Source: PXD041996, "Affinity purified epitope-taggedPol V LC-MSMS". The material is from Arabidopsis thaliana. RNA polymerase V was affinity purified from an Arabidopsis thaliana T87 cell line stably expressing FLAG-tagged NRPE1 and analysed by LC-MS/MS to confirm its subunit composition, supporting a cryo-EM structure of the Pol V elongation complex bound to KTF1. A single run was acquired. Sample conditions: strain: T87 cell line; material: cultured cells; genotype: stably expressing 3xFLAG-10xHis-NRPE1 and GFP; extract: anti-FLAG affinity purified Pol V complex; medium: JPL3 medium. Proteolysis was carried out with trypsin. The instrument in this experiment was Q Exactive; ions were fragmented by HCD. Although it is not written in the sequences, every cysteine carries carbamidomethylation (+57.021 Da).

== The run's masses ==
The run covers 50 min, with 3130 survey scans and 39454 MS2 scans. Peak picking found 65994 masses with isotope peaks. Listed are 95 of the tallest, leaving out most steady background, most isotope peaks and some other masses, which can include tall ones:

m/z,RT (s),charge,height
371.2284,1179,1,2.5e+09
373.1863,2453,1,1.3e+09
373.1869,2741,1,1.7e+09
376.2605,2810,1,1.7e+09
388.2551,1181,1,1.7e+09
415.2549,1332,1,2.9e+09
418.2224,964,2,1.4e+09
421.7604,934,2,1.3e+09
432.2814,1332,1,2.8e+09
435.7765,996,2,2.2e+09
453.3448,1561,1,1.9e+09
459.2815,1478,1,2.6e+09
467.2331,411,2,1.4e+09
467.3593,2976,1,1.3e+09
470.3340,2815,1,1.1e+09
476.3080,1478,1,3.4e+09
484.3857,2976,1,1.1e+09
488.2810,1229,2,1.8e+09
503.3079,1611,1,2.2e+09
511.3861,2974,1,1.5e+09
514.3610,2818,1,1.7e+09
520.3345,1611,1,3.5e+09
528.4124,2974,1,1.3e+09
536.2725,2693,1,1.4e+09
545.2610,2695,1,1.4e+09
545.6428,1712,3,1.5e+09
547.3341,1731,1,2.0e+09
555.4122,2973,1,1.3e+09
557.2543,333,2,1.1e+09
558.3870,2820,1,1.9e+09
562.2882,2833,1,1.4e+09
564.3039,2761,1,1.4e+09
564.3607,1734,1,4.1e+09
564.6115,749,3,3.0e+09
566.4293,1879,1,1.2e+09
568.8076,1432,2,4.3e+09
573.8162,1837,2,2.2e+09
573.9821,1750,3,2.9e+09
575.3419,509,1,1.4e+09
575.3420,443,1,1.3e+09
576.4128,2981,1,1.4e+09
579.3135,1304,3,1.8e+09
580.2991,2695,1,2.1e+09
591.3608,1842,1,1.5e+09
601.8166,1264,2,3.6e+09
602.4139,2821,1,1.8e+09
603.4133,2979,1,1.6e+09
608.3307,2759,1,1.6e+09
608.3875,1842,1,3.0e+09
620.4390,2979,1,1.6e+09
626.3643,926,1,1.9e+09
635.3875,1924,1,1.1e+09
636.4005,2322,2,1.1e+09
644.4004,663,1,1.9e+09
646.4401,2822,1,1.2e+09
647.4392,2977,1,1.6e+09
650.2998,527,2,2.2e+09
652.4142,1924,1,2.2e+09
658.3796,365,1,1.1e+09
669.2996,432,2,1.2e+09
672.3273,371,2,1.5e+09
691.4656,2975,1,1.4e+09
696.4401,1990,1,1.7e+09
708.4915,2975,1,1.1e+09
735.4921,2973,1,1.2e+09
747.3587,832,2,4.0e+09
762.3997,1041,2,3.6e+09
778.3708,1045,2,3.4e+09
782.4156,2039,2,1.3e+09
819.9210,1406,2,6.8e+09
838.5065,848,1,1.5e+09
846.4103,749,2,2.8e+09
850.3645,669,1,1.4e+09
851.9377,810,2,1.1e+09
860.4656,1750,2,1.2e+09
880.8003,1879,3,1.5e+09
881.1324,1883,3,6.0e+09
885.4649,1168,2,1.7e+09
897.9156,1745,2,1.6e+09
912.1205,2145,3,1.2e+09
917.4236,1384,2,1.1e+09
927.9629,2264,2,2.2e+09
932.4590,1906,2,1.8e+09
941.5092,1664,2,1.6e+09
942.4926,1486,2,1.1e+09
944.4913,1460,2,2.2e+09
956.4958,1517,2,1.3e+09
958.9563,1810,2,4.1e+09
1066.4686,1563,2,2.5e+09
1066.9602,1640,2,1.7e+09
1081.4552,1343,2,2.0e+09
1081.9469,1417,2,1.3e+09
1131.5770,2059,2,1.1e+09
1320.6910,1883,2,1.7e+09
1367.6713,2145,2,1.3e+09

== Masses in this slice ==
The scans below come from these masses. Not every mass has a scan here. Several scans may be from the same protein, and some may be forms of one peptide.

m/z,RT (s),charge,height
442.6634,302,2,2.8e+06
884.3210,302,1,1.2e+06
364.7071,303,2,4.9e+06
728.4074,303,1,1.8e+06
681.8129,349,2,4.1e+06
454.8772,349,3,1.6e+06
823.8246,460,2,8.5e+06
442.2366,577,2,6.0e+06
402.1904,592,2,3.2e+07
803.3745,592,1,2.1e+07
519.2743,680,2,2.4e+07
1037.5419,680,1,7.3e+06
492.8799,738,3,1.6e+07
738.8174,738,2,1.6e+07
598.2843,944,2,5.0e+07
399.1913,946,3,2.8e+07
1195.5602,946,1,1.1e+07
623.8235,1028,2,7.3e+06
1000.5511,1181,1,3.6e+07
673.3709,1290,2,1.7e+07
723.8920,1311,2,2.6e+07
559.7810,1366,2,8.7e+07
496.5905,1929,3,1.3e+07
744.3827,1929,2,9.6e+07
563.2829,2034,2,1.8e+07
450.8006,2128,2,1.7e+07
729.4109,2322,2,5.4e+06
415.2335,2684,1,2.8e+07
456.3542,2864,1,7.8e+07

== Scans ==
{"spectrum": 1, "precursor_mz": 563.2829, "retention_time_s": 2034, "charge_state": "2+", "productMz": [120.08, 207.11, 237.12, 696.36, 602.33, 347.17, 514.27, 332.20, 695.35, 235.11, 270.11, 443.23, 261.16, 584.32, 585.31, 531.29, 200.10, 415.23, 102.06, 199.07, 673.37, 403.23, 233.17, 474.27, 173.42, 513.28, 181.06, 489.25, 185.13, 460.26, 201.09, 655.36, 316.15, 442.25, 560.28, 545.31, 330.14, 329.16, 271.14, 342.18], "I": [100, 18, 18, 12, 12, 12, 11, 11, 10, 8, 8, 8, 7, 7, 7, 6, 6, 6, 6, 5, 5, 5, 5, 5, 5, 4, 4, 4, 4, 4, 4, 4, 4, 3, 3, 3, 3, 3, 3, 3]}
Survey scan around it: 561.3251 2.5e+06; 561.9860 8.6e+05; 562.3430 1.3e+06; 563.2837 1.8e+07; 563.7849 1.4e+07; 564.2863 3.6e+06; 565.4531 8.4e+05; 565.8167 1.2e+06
Marked peaks:
120.08: immonium F
207.11: internal-SF-CO
237.12: y2
602.33: b6
347.17: b3
514.27: b5-NH3
332.20: internal-AFI
235.11: internal-SF
443.23: b4-NH3
261.16: internal-FI
584.32: b6-H2O
585.31: b6-NH3
531.29: b5
200.10: b2
102.06: immonium E
673.37: b7
403.23: internal-AFIA
233.17: internal-FI-CO
513.28: b5-H2O
185.13: internal-IA
460.26: b4
201.09: internal-AE
655.36: b7-H2O
442.25: b4-H2O
330.14: b3-NH3
329.16: b3-H2O
Candidate peptides: {"QAFIAAAESFA": "99%"}
Protein: Endochitinase At2g43610 (At2g43610, O22842)

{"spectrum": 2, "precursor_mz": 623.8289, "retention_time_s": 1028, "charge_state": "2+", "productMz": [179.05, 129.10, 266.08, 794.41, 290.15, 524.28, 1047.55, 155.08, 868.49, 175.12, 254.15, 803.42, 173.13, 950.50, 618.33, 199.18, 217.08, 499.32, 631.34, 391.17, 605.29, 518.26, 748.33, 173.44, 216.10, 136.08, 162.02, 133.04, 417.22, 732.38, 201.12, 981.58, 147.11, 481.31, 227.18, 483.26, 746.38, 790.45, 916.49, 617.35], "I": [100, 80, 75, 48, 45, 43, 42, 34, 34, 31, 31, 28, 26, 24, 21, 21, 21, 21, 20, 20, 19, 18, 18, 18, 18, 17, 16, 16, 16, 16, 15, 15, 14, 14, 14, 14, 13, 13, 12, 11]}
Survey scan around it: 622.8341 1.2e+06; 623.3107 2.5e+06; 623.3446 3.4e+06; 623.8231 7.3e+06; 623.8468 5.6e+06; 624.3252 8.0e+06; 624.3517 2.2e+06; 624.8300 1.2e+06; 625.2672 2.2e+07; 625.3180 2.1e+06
Marked peaks:
179.05: y1
266.08: y2
868.49: b9
499.32: b5
748.33: y7
133.04: immonium C(cam)
981.58: b10
481.31: b5-H2O
483.26: internal-PGTNL
Candidate peptides: {"KLGVTPGTNLSC": "90%"}
Protein: Endochitinase At2g43610 (At2g43610, O22842)

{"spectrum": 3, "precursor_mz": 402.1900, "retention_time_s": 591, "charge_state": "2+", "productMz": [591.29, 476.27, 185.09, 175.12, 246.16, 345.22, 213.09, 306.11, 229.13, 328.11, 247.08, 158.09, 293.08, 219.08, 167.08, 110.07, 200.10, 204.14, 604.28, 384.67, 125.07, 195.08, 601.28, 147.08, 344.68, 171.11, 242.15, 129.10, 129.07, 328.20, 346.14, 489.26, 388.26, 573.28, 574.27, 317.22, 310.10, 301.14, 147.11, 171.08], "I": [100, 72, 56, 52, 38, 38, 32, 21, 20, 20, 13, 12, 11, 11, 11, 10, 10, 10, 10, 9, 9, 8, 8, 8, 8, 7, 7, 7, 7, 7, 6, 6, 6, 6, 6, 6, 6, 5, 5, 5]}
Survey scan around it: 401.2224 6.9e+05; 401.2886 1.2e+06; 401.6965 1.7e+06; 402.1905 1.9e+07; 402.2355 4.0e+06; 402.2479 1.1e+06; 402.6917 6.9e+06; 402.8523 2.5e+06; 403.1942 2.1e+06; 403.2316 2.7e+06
Marked peaks:
591.29: y5
476.27: y4
185.09: a2
175.12: y1
246.16: y2
345.22: y3
213.09: b2
229.13: y2-NH3
328.11: b3
247.08: internal-DM
158.09: y1-NH3
219.08: internal-DM-CO
195.08: b2-H2O
344.68: y6^2+
171.11: internal-VA
328.20: y3-NH3
346.14: internal-DMV
573.28: y5-H2O
574.27: y5-NH3
310.10: b3-H2O
Candidate peptides: {"DPDMVAR": "99%"}
Protein: Endochitinase At2g43610 (At2g43610, O22842) (or a close relative)

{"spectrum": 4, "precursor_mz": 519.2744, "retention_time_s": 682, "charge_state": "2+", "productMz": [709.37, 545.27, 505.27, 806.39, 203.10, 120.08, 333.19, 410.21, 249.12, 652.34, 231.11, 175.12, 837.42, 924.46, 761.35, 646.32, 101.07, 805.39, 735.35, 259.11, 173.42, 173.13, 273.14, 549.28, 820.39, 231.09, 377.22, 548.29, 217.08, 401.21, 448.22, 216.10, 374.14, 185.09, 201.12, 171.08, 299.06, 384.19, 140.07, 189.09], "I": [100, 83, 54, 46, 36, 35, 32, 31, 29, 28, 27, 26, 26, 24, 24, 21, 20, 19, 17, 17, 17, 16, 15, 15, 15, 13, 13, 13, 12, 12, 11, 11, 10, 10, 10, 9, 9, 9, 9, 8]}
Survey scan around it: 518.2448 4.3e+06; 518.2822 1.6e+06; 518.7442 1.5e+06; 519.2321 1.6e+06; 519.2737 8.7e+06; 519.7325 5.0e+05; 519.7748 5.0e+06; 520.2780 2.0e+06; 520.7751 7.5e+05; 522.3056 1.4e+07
Marked peaks:
709.37: y7
505.27: y5
203.10: internal-TT
120.08: immonium F
410.21: y8-H2O^2+
652.34: y6
175.12: y1
837.42: y8
924.46: y9
101.07: immonium Q
173.13: a2
820.39: y8-NH3
377.22: y3
216.10: internal-SQ
185.09: internal-TT-H2O
201.12: b2
Candidate peptides: {"LSQGFGATTR": "99%"}
Protein: Endochitinase At2g43610 (At2g43610, O22842)

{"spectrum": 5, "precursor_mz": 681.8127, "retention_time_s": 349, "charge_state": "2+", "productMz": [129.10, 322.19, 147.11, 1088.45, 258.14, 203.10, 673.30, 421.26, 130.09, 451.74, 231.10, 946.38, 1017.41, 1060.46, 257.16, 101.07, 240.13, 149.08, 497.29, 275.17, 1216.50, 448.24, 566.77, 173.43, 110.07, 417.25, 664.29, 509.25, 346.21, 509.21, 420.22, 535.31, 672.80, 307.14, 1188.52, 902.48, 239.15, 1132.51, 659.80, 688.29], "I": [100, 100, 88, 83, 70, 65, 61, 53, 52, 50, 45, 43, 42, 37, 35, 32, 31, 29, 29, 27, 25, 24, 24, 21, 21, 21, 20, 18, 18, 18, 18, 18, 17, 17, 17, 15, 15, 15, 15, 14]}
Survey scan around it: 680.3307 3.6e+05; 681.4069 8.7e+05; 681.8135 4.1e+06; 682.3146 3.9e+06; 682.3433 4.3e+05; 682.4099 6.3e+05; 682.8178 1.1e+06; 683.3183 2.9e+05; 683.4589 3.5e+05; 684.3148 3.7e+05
Marked peaks:
129.10: y1-H2O
147.11: y1
1088.45: b10
258.14: y2-NH3
203.10: a2
673.30: p-NH3^2+
130.09: y1-NH3
451.74: y8^2+
231.10: b2
946.38: b8
1017.41: b9
1060.46: a10
257.16: y2-H2O
101.07: immonium Q
275.17: y2
1216.50: b11
566.77: y10^2+
417.25: y4
509.25: y9^2+
346.21: y3
509.21: b9^2+
672.80: p-H2O^2+
1188.52: a11
688.29: b6
Candidate peptides: {"TEDDAREEAAQK": "99%"}
Protein: Valine--tRNA ligase, mitochondrial 1 (TWN2, P93736)

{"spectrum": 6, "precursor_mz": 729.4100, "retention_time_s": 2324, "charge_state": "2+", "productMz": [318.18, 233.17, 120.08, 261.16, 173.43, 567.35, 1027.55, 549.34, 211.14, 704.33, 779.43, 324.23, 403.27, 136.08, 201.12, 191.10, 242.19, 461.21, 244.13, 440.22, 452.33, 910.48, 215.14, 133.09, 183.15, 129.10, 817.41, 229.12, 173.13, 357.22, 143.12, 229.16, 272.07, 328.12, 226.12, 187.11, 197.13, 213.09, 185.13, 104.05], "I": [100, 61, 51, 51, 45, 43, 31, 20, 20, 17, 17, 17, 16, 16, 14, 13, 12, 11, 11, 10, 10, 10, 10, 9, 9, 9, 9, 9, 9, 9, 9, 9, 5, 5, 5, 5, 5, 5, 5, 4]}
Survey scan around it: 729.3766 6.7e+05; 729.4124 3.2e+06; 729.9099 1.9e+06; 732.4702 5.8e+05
Marked peaks:
318.18: b3
233.17: a2
120.08: immonium F
261.16: b2
567.35: internal-PLLKD
1027.55: y9
211.14: internal-LP
704.33: y6
324.23: internal-LPL
242.19: internal-LK
461.21: y4
244.13: internal-KD
452.33: internal-PLLK
183.15: internal-LP-CO
817.41: y7
357.22: internal-LKD
328.12: internal-DPD
213.09: internal-DP
104.05: immonium M
Candidate peptides: {"FLGLPLLKDPDMV": "99%"}
Protein: Endochitinase At2g43610 (At2g43610, O22842)

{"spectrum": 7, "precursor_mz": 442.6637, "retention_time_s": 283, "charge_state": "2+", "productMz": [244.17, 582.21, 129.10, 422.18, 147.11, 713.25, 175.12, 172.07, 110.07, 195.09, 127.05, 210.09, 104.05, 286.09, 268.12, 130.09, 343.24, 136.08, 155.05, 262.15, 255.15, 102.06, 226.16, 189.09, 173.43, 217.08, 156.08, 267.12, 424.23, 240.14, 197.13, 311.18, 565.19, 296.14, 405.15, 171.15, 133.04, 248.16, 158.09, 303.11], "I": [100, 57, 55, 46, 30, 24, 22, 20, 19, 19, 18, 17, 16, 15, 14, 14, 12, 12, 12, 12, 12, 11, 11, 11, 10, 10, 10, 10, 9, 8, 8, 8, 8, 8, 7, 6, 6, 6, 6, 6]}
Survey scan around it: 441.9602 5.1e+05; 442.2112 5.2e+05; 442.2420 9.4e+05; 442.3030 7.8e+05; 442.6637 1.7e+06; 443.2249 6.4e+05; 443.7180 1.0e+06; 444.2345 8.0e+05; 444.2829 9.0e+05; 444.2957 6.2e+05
Marked peaks:
582.21: y4
422.18: y3
713.25: y5
175.12: y1
172.07: b2
104.05: immonium M
286.09: b3-NH3
155.05: b2-NH3
262.15: y2
565.19: y4-NH3
405.15: y3-NH3
133.04: immonium C(cam)
158.09: y1-NH3
303.11: b3
Candidate peptides: {"GNMCCSR": "99%"}
Protein: Endochitinase At2g43610 (At2g43610, O22842)

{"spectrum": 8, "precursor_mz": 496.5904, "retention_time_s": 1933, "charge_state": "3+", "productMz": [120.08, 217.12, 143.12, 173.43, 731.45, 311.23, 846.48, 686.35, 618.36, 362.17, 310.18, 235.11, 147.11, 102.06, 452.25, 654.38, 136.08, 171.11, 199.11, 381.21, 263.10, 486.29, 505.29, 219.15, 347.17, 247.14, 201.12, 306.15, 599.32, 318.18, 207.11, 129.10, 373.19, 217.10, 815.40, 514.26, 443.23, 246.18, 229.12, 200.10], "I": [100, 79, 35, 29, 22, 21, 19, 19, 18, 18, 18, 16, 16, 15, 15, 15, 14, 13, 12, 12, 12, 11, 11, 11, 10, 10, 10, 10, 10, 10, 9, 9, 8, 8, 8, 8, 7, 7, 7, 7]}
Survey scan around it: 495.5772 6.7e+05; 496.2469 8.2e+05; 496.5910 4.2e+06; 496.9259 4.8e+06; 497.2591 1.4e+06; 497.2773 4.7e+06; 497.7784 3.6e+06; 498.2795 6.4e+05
Against scan 1, the neutral mass is about 362.20 Da heavier. The peaks in common include scan 1's b2 and b3. Shifted by that mass: scan 1's y2 to 599.32 (y5 here).
Marked peaks:
120.08: immonium F
686.35: y6
310.18: y2
147.11: y1
102.06: immonium E
452.25: y4
136.08: immonium Y
381.21: y3
347.17: b3
306.15: internal-SFA
599.32: y5
129.10: y1-H2O
815.40: y7
514.26: b5-NH3
443.23: b4-NH3
200.10: b2
Candidate peptides: {"QAFIAAAESFAAYK": "99%"}
Protein: Endochitinase At2g43610 (At2g43610, O22842)

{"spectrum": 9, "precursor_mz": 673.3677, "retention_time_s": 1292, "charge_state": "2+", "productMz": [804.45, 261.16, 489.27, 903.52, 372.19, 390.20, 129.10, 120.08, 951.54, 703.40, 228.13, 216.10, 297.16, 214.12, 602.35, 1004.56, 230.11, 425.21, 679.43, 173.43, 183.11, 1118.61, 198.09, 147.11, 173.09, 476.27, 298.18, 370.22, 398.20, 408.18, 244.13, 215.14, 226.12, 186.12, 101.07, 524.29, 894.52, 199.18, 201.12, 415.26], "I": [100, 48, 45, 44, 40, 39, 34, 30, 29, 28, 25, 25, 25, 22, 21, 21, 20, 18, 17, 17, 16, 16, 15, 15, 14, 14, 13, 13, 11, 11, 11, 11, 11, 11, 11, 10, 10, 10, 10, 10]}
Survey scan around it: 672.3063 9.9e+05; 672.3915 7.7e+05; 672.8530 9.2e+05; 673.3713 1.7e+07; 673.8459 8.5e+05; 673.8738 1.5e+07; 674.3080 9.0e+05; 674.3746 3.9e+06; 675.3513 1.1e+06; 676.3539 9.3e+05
Marked peaks:
120.08: immonium F
951.54: b9
214.12: b2
230.11: y3-H2O
679.43: b6
173.09: y2-H2O
476.27: b9^2+
370.22: b3
186.12: a2
101.07: immonium Q
894.52: b8
Candidate peptides: {"NVRPVLSQGFGAT": "75%", "another sequence or form": "25%"}
Protein: Endochitinase At2g43610 (At2g43610, O22842), if the peptide is right

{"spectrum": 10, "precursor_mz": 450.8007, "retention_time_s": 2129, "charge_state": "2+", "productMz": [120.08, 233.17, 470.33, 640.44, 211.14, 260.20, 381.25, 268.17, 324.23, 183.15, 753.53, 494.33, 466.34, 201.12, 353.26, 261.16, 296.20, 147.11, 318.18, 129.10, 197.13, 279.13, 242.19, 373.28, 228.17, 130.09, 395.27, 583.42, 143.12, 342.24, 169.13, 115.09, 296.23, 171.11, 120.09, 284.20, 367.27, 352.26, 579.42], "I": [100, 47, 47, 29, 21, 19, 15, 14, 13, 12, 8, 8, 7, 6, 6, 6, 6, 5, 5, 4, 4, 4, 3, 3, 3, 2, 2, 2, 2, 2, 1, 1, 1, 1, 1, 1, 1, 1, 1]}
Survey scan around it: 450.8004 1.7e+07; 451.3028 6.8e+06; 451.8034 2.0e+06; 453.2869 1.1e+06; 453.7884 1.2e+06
Against scan 6, the neutral mass is about 557.22 Da lighter. The peaks in common include scan 6's b2 and b3. Moved by the same mass: scan 6's y6 to 147.11 (y1 here), y7 to 260.20 (y2 here), y9 to 470.33 (y4 here).
Marked peaks:
120.08: immonium F
233.17: a2
470.33: y4
640.44: y6
211.14: internal-LP
260.20: y2
381.25: internal-LGLP
268.17: internal-GLP
324.23: internal-LPL
183.15: internal-LP-CO
753.53: y7
261.16: b2
147.11: y1
318.18: b3
129.10: y1-H2O
242.19: y2-H2O
373.28: y3
130.09: y1-NH3
583.42: y5
143.12: internal-LG-CO
171.11: internal-LG
284.20: internal-LGL
Candidate peptides: {"FLGLPLLK": "99%"}
Protein: Endochitinase At2g43610 (At2g43610, O22842)

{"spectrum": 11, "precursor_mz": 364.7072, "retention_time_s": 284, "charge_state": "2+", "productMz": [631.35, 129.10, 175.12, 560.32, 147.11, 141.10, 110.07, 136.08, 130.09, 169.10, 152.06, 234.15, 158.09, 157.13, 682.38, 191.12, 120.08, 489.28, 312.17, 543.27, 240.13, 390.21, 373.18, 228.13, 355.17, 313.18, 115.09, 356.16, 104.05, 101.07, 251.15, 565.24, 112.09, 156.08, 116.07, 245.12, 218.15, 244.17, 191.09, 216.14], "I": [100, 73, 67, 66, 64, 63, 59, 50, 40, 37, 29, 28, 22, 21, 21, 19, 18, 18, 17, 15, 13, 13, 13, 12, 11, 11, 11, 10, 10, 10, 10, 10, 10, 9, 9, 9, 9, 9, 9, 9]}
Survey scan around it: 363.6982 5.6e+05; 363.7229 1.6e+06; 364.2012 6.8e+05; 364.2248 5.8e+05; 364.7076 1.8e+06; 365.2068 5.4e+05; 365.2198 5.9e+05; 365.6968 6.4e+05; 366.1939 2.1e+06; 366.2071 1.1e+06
Marked peaks:
631.35: y6
175.12: y1
560.32: y5
141.10: a2
169.10: b2
158.09: y1-NH3
489.28: y4
240.13: b3
390.21: y3
373.18: y3-NH3
228.13: internal-VQ
101.07: immonium Q
112.09: immonium R-NH3
245.12: y2-NH3
Candidate peptides: {"PAAVQSR": "99%"}
Protein: Endochitinase At2g43610 (At2g43610, O22842) (or a close relative)

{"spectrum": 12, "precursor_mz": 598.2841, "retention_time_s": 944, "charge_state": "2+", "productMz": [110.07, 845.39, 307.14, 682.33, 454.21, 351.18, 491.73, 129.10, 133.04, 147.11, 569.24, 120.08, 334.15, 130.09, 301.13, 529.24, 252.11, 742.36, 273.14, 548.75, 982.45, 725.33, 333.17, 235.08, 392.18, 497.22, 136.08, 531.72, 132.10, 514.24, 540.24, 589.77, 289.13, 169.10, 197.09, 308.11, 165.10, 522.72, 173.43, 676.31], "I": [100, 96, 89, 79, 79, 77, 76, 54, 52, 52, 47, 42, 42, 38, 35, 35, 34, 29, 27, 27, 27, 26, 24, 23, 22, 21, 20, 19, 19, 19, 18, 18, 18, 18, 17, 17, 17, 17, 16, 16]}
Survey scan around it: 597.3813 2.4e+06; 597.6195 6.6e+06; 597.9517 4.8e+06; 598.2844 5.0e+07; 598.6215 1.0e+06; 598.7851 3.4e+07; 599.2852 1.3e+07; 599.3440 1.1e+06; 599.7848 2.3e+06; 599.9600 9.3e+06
Marked peaks:
110.07: immonium H
845.39: y6
307.14: y2
682.33: y5
454.21: y3
351.18: b3
491.73: y7^2+
129.10: y1-H2O
133.04: immonium C(cam)
147.11: y1
569.24: y4
120.08: immonium F
334.15: b3-NH3
130.09: y1-NH3
301.13: internal-HY
529.24: internal-HYLD
252.11: internal-NH
742.36: b6
273.14: internal-HY-CO
548.75: y8^2+
982.45: y7
725.33: b6-NH3
333.17: b3-H2O
392.18: internal-YLD
497.22: b4-NH3
136.08: immonium Y
514.24: b4
540.24: y8-NH3^2+
589.77: p-NH3^2+
289.13: y2-H2O
197.09: b2-NH3
308.11: internal-FC
Candidate peptides: {"VNHYLDFCK": "99%"}
Protein: Endochitinase At2g43610 (At2g43610, O22842)

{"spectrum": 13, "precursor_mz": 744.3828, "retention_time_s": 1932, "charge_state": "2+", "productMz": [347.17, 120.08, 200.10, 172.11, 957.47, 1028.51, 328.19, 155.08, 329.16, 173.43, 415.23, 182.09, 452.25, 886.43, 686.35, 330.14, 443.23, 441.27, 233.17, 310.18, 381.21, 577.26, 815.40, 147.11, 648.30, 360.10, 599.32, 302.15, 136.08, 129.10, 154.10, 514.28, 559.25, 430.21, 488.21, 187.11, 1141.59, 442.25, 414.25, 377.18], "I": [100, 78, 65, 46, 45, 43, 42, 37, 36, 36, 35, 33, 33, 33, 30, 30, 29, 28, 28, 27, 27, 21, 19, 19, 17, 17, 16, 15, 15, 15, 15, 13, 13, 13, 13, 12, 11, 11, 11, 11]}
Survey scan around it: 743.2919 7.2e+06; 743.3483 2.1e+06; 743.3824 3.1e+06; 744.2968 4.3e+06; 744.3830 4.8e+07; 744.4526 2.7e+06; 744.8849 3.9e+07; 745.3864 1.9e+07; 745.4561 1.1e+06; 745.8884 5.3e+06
Same neutral mass as scan 8, at another charge and at about the same time. Recurring here: that scan's b3, y1, y2, y3, y4, y5, y6 and y7.
Marked peaks:
347.17: b3
120.08: immonium F
200.10: b2
172.11: a2
957.47: y9
1028.51: y10
329.16: b3-H2O
182.09: b2-H2O
452.25: y4
886.43: y8
686.35: y6
330.14: b3-NH3
443.23: b4-NH3
310.18: y2
381.21: y3
815.40: y7
147.11: y1
599.32: y5
136.08: immonium Y
129.10: y1-H2O
1141.59: y11
442.25: b4-H2O
377.18: internal-SFAA
Candidate peptides: {"QAFIAAAESFAAYK": "99%"}
Protein: Endochitinase At2g43610 (At2g43610, O22842)

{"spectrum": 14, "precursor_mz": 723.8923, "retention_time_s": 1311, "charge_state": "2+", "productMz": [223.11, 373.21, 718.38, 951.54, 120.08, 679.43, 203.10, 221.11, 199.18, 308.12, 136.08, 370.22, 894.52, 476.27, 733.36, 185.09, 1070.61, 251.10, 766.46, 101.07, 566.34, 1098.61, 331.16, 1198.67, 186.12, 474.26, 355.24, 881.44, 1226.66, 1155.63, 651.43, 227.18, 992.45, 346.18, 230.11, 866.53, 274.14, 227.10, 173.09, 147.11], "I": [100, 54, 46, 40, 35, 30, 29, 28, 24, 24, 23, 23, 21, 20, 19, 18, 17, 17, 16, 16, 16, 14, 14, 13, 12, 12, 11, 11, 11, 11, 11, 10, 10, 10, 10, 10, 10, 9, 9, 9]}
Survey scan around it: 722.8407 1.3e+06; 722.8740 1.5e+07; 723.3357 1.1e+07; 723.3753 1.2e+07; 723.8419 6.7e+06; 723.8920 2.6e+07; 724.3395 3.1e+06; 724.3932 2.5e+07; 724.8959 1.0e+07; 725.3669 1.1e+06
Marked peaks:
951.54: b9
120.08: immonium F
679.43: b6
203.10: y2-H2O
221.11: y2
370.22: b3
894.52: b8
476.27: b9^2+
1070.61: a10
766.46: b7
101.07: immonium Q
566.34: b5
1098.61: b10
331.16: y4-H2O
1198.67: a12
186.12: a2
881.44: y9
1226.66: b12
1155.63: b11
651.43: a6
230.11: internal-GAT
866.53: a8
274.14: y3-H2O
173.09: internal-AT
Candidate peptides: {"NVRPVLSQGFGATT": "99%"}
Protein: Endochitinase At2g43610 (At2g43610, O22842)

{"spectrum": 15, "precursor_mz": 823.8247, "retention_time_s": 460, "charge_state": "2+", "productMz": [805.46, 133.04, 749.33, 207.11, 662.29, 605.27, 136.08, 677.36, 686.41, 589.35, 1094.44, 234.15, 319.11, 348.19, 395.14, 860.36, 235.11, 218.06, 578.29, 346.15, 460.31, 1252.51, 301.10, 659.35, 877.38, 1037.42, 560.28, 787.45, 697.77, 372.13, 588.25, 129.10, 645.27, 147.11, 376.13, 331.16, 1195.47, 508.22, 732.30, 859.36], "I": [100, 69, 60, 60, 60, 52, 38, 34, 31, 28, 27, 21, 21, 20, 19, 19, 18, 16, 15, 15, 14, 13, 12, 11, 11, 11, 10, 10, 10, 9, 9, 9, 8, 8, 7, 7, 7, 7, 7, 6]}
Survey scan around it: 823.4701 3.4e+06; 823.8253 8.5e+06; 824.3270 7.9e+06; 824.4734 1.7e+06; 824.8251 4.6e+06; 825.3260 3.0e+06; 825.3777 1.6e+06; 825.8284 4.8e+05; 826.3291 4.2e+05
Marked peaks:
133.04: immonium C(cam)
749.33: y7
207.11: a2
662.29: y6
605.27: y5
136.08: immonium Y
1094.44: y10
234.15: y2
319.11: internal-CGT
348.19: y3
395.14: b3
860.36: y8-NH3
235.11: b2
218.06: internal-CG
1252.51: y12
301.10: internal-CGT-H2O
877.38: y8
1037.42: y9
697.77: y13-H2O^2+
372.13: internal-PCN
588.25: y5-NH3
129.10: y1-H2O
645.27: y6-NH3
147.11: y1
376.13: internal-CQS
331.16: y3-NH3
508.22: y4
732.30: y7-NH3
Candidate peptides: {"AYCGTGCQSGPCNSK": "99%"}
Protein: Endochitinase At2g43610 (At2g43610, O22842)

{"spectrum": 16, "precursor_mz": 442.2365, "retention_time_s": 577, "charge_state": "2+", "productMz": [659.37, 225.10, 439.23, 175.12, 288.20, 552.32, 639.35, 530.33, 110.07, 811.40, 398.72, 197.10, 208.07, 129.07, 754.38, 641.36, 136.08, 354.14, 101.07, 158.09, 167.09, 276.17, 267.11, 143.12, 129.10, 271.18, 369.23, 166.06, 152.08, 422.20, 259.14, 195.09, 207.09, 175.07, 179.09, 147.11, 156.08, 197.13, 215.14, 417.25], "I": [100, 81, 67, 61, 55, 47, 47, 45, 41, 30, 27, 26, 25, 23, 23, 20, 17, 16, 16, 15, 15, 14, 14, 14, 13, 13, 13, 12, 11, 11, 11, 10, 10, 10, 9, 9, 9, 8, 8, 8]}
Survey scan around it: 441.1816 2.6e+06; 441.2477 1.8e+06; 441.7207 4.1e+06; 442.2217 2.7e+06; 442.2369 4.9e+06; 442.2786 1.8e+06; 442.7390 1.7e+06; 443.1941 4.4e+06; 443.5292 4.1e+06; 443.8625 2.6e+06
Marked peaks:
659.37: y5
225.10: b2
175.12: y1
288.20: y2
530.33: y4
110.07: immonium H
398.72: y6^2+
197.10: a2
641.36: y5-H2O
354.14: b3
158.09: y1-NH3
267.11: internal-HE
271.18: y2-NH3
207.09: b2-H2O
417.25: y3
Candidate peptides: {"SHELEIR": "99%"}
Protein: Valine--tRNA ligase, mitochondrial 1 (TWN2, P93736)

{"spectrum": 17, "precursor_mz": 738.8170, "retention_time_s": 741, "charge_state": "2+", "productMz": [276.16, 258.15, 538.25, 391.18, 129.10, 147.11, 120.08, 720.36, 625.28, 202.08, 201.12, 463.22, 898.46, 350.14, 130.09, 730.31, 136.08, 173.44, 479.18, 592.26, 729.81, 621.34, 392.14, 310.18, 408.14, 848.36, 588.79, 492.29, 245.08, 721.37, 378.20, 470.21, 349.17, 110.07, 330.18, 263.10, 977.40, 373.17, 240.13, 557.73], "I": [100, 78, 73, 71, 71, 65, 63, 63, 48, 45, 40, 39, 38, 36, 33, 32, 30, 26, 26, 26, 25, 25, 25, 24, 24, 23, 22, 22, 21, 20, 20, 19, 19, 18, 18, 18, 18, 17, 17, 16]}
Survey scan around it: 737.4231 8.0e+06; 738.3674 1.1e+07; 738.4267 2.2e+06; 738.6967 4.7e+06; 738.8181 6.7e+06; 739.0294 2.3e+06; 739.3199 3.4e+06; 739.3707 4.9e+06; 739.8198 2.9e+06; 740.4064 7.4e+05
Marked peaks:
129.10: y1-H2O
147.11: y1
120.08: immonium F
350.14: b6-NH3^2+
130.09: y1-NH3
730.31: p-NH3^2+
136.08: immonium Y
729.81: p-H2O^2+
310.18: y2
848.36: y7
470.21: y3
110.07: immonium H
977.40: y8
557.73: y9^2+
Candidate peptides: {"QFSHESGSFCYK": "99%"}
Protein: Endochitinase At2g43610 (At2g43610, O22842) (or a close relative)

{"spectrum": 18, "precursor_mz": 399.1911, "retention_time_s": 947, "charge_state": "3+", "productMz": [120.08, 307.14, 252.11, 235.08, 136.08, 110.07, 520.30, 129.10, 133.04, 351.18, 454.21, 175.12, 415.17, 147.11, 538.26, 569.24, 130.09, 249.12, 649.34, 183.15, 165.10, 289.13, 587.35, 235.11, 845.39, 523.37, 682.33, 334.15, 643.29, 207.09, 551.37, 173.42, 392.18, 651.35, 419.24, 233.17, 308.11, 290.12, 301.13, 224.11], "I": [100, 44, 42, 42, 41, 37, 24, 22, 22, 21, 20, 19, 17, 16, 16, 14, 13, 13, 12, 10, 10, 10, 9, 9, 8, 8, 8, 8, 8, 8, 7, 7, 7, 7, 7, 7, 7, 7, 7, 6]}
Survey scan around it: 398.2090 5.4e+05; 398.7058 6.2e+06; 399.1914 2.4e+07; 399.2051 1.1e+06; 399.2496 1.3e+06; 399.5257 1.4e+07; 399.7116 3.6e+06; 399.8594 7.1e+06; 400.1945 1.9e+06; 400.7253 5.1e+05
Same neutral mass as scan 12, at another charge and at about the same time. Recurring here: scan 12's b3, y1, y2, y3, y4, y5 and y6.
Marked peaks:
120.08: immonium F
307.14: y2
252.11: internal-NH
136.08: immonium Y
110.07: immonium H
129.10: y1-H2O
133.04: immonium C(cam)
351.18: b3
454.21: y3
415.17: internal-NHY
147.11: y1
569.24: y4
130.09: y1-NH3
289.13: y2-H2O
845.39: y6
682.33: y5
334.15: b3-NH3
392.18: internal-YLD
308.11: internal-FC
290.12: y2-NH3
301.13: internal-HY
224.11: internal-NH-CO
Candidate peptides: {"VNHYLDFCK": "99%"}
Protein: Endochitinase At2g43610 (At2g43610, O22842)

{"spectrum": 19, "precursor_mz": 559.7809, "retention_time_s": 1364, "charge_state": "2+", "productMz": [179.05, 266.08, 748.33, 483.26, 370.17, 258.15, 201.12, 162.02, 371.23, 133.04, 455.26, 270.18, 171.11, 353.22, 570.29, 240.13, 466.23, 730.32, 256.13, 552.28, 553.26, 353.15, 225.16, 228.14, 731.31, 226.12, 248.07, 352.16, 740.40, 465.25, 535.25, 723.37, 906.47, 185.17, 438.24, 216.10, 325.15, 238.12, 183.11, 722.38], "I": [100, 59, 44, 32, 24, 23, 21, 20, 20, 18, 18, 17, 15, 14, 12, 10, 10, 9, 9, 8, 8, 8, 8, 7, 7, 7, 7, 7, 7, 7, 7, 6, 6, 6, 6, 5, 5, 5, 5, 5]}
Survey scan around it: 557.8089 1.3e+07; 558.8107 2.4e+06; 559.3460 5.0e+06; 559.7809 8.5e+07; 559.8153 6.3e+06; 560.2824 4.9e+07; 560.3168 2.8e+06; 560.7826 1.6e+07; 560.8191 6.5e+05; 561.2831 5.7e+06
Compared with scan 2, this peptide measures about 128.10 Da lighter. Shared peaks include that scan's y1, y2 and y7. Moved by the same mass: that scan's b5 to 371.23 (b4 here), b9 to 740.40 (b8 here).
Marked peaks:
179.05: y1
266.08: y2
748.33: y7
483.26: internal-PGTNL
370.17: internal-PGTN
258.15: internal-GVT
201.12: internal-VT
371.23: b4
133.04: immonium C(cam)
270.18: b3
171.11: b2
353.22: b4-H2O
570.29: internal-PGTNLS
240.13: internal-GVT-H2O
730.32: y7-H2O
256.13: internal-TPG
228.14: internal-NL
731.31: y7-NH3
248.07: y2-H2O
740.40: b8
723.37: b8-NH3
216.10: internal-TN
238.12: internal-TPG-H2O
183.11: internal-VT-H2O
722.38: b8-H2O
Candidate peptides: {"LGVTPGTNLSC": "99%"}
Protein: Endochitinase At2g43610 (At2g43610, O22842)

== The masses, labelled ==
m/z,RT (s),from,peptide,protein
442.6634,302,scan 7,GNMCCSR,At2g43610
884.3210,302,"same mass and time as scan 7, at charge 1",GNMCCSR,At2g43610
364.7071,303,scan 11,PAAVQSR,At2g43610 (or a close relative)
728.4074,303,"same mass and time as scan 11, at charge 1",PAAVQSR,At2g43610 (or a close relative)
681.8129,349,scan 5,TEDDAREEAAQK,TWN2
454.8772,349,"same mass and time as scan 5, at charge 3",TEDDAREEAAQK,TWN2
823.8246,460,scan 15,AYCGTGCQSGPCNSK,At2g43610
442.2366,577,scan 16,SHELEIR,TWN2
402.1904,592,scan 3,DPDMVAR,At2g43610 (or a close relative)
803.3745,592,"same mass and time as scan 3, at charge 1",DPDMVAR,At2g43610 (or a close relative)
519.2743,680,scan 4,LSQGFGATTR,At2g43610
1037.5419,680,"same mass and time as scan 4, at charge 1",LSQGFGATTR,At2g43610
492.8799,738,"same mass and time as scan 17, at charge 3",QFSHESGSFCYK,At2g43610 (or a close relative)
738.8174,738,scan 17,QFSHESGSFCYK,At2g43610 (or a close relative)
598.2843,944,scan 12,VNHYLDFCK,At2g43610
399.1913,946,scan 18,VNHYLDFCK,At2g43610
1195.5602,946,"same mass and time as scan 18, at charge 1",VNHYLDFCK,At2g43610
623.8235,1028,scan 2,KLGVTPGTNLSC,At2g43610
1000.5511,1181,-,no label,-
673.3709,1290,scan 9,NVRPVLSQGFGAT (uncertain),"At2g43610, if the peptide is right"
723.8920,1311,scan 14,NVRPVLSQGFGATT,At2g43610
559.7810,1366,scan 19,LGVTPGTNLSC,At2g43610
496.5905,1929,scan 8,QAFIAAAESFAAYK,At2g43610
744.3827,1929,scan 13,QAFIAAAESFAAYK,At2g43610
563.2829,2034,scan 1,QAFIAAAESFA,At2g43610
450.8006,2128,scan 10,FLGLPLLK,At2g43610
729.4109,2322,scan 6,FLGLPLLKDPDMV,At2g43610
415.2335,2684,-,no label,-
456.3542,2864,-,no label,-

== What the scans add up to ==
- Scans 1, 2, 3, 4, 6, 7, 8, 10, 11, 12, 13, 14, 15, 17, 18 and 19: 14 peptides of Endochitinase At2g43610 (At2g43610, O22842). These scans cover residues 38-44, 53-67, 117-130, 144-155, 198-212, 228-242 and 254-281 of its 281 residues. 3 of the peptides could also come from a close relative. Scan 9 may belong here too.
- Scans 5 and 16: 2 peptides of Valine--tRNA ligase, mitochondrial 1 (TWN2, P93736). These scans cover residues 594-605 and 986-992 of its 1108 residues.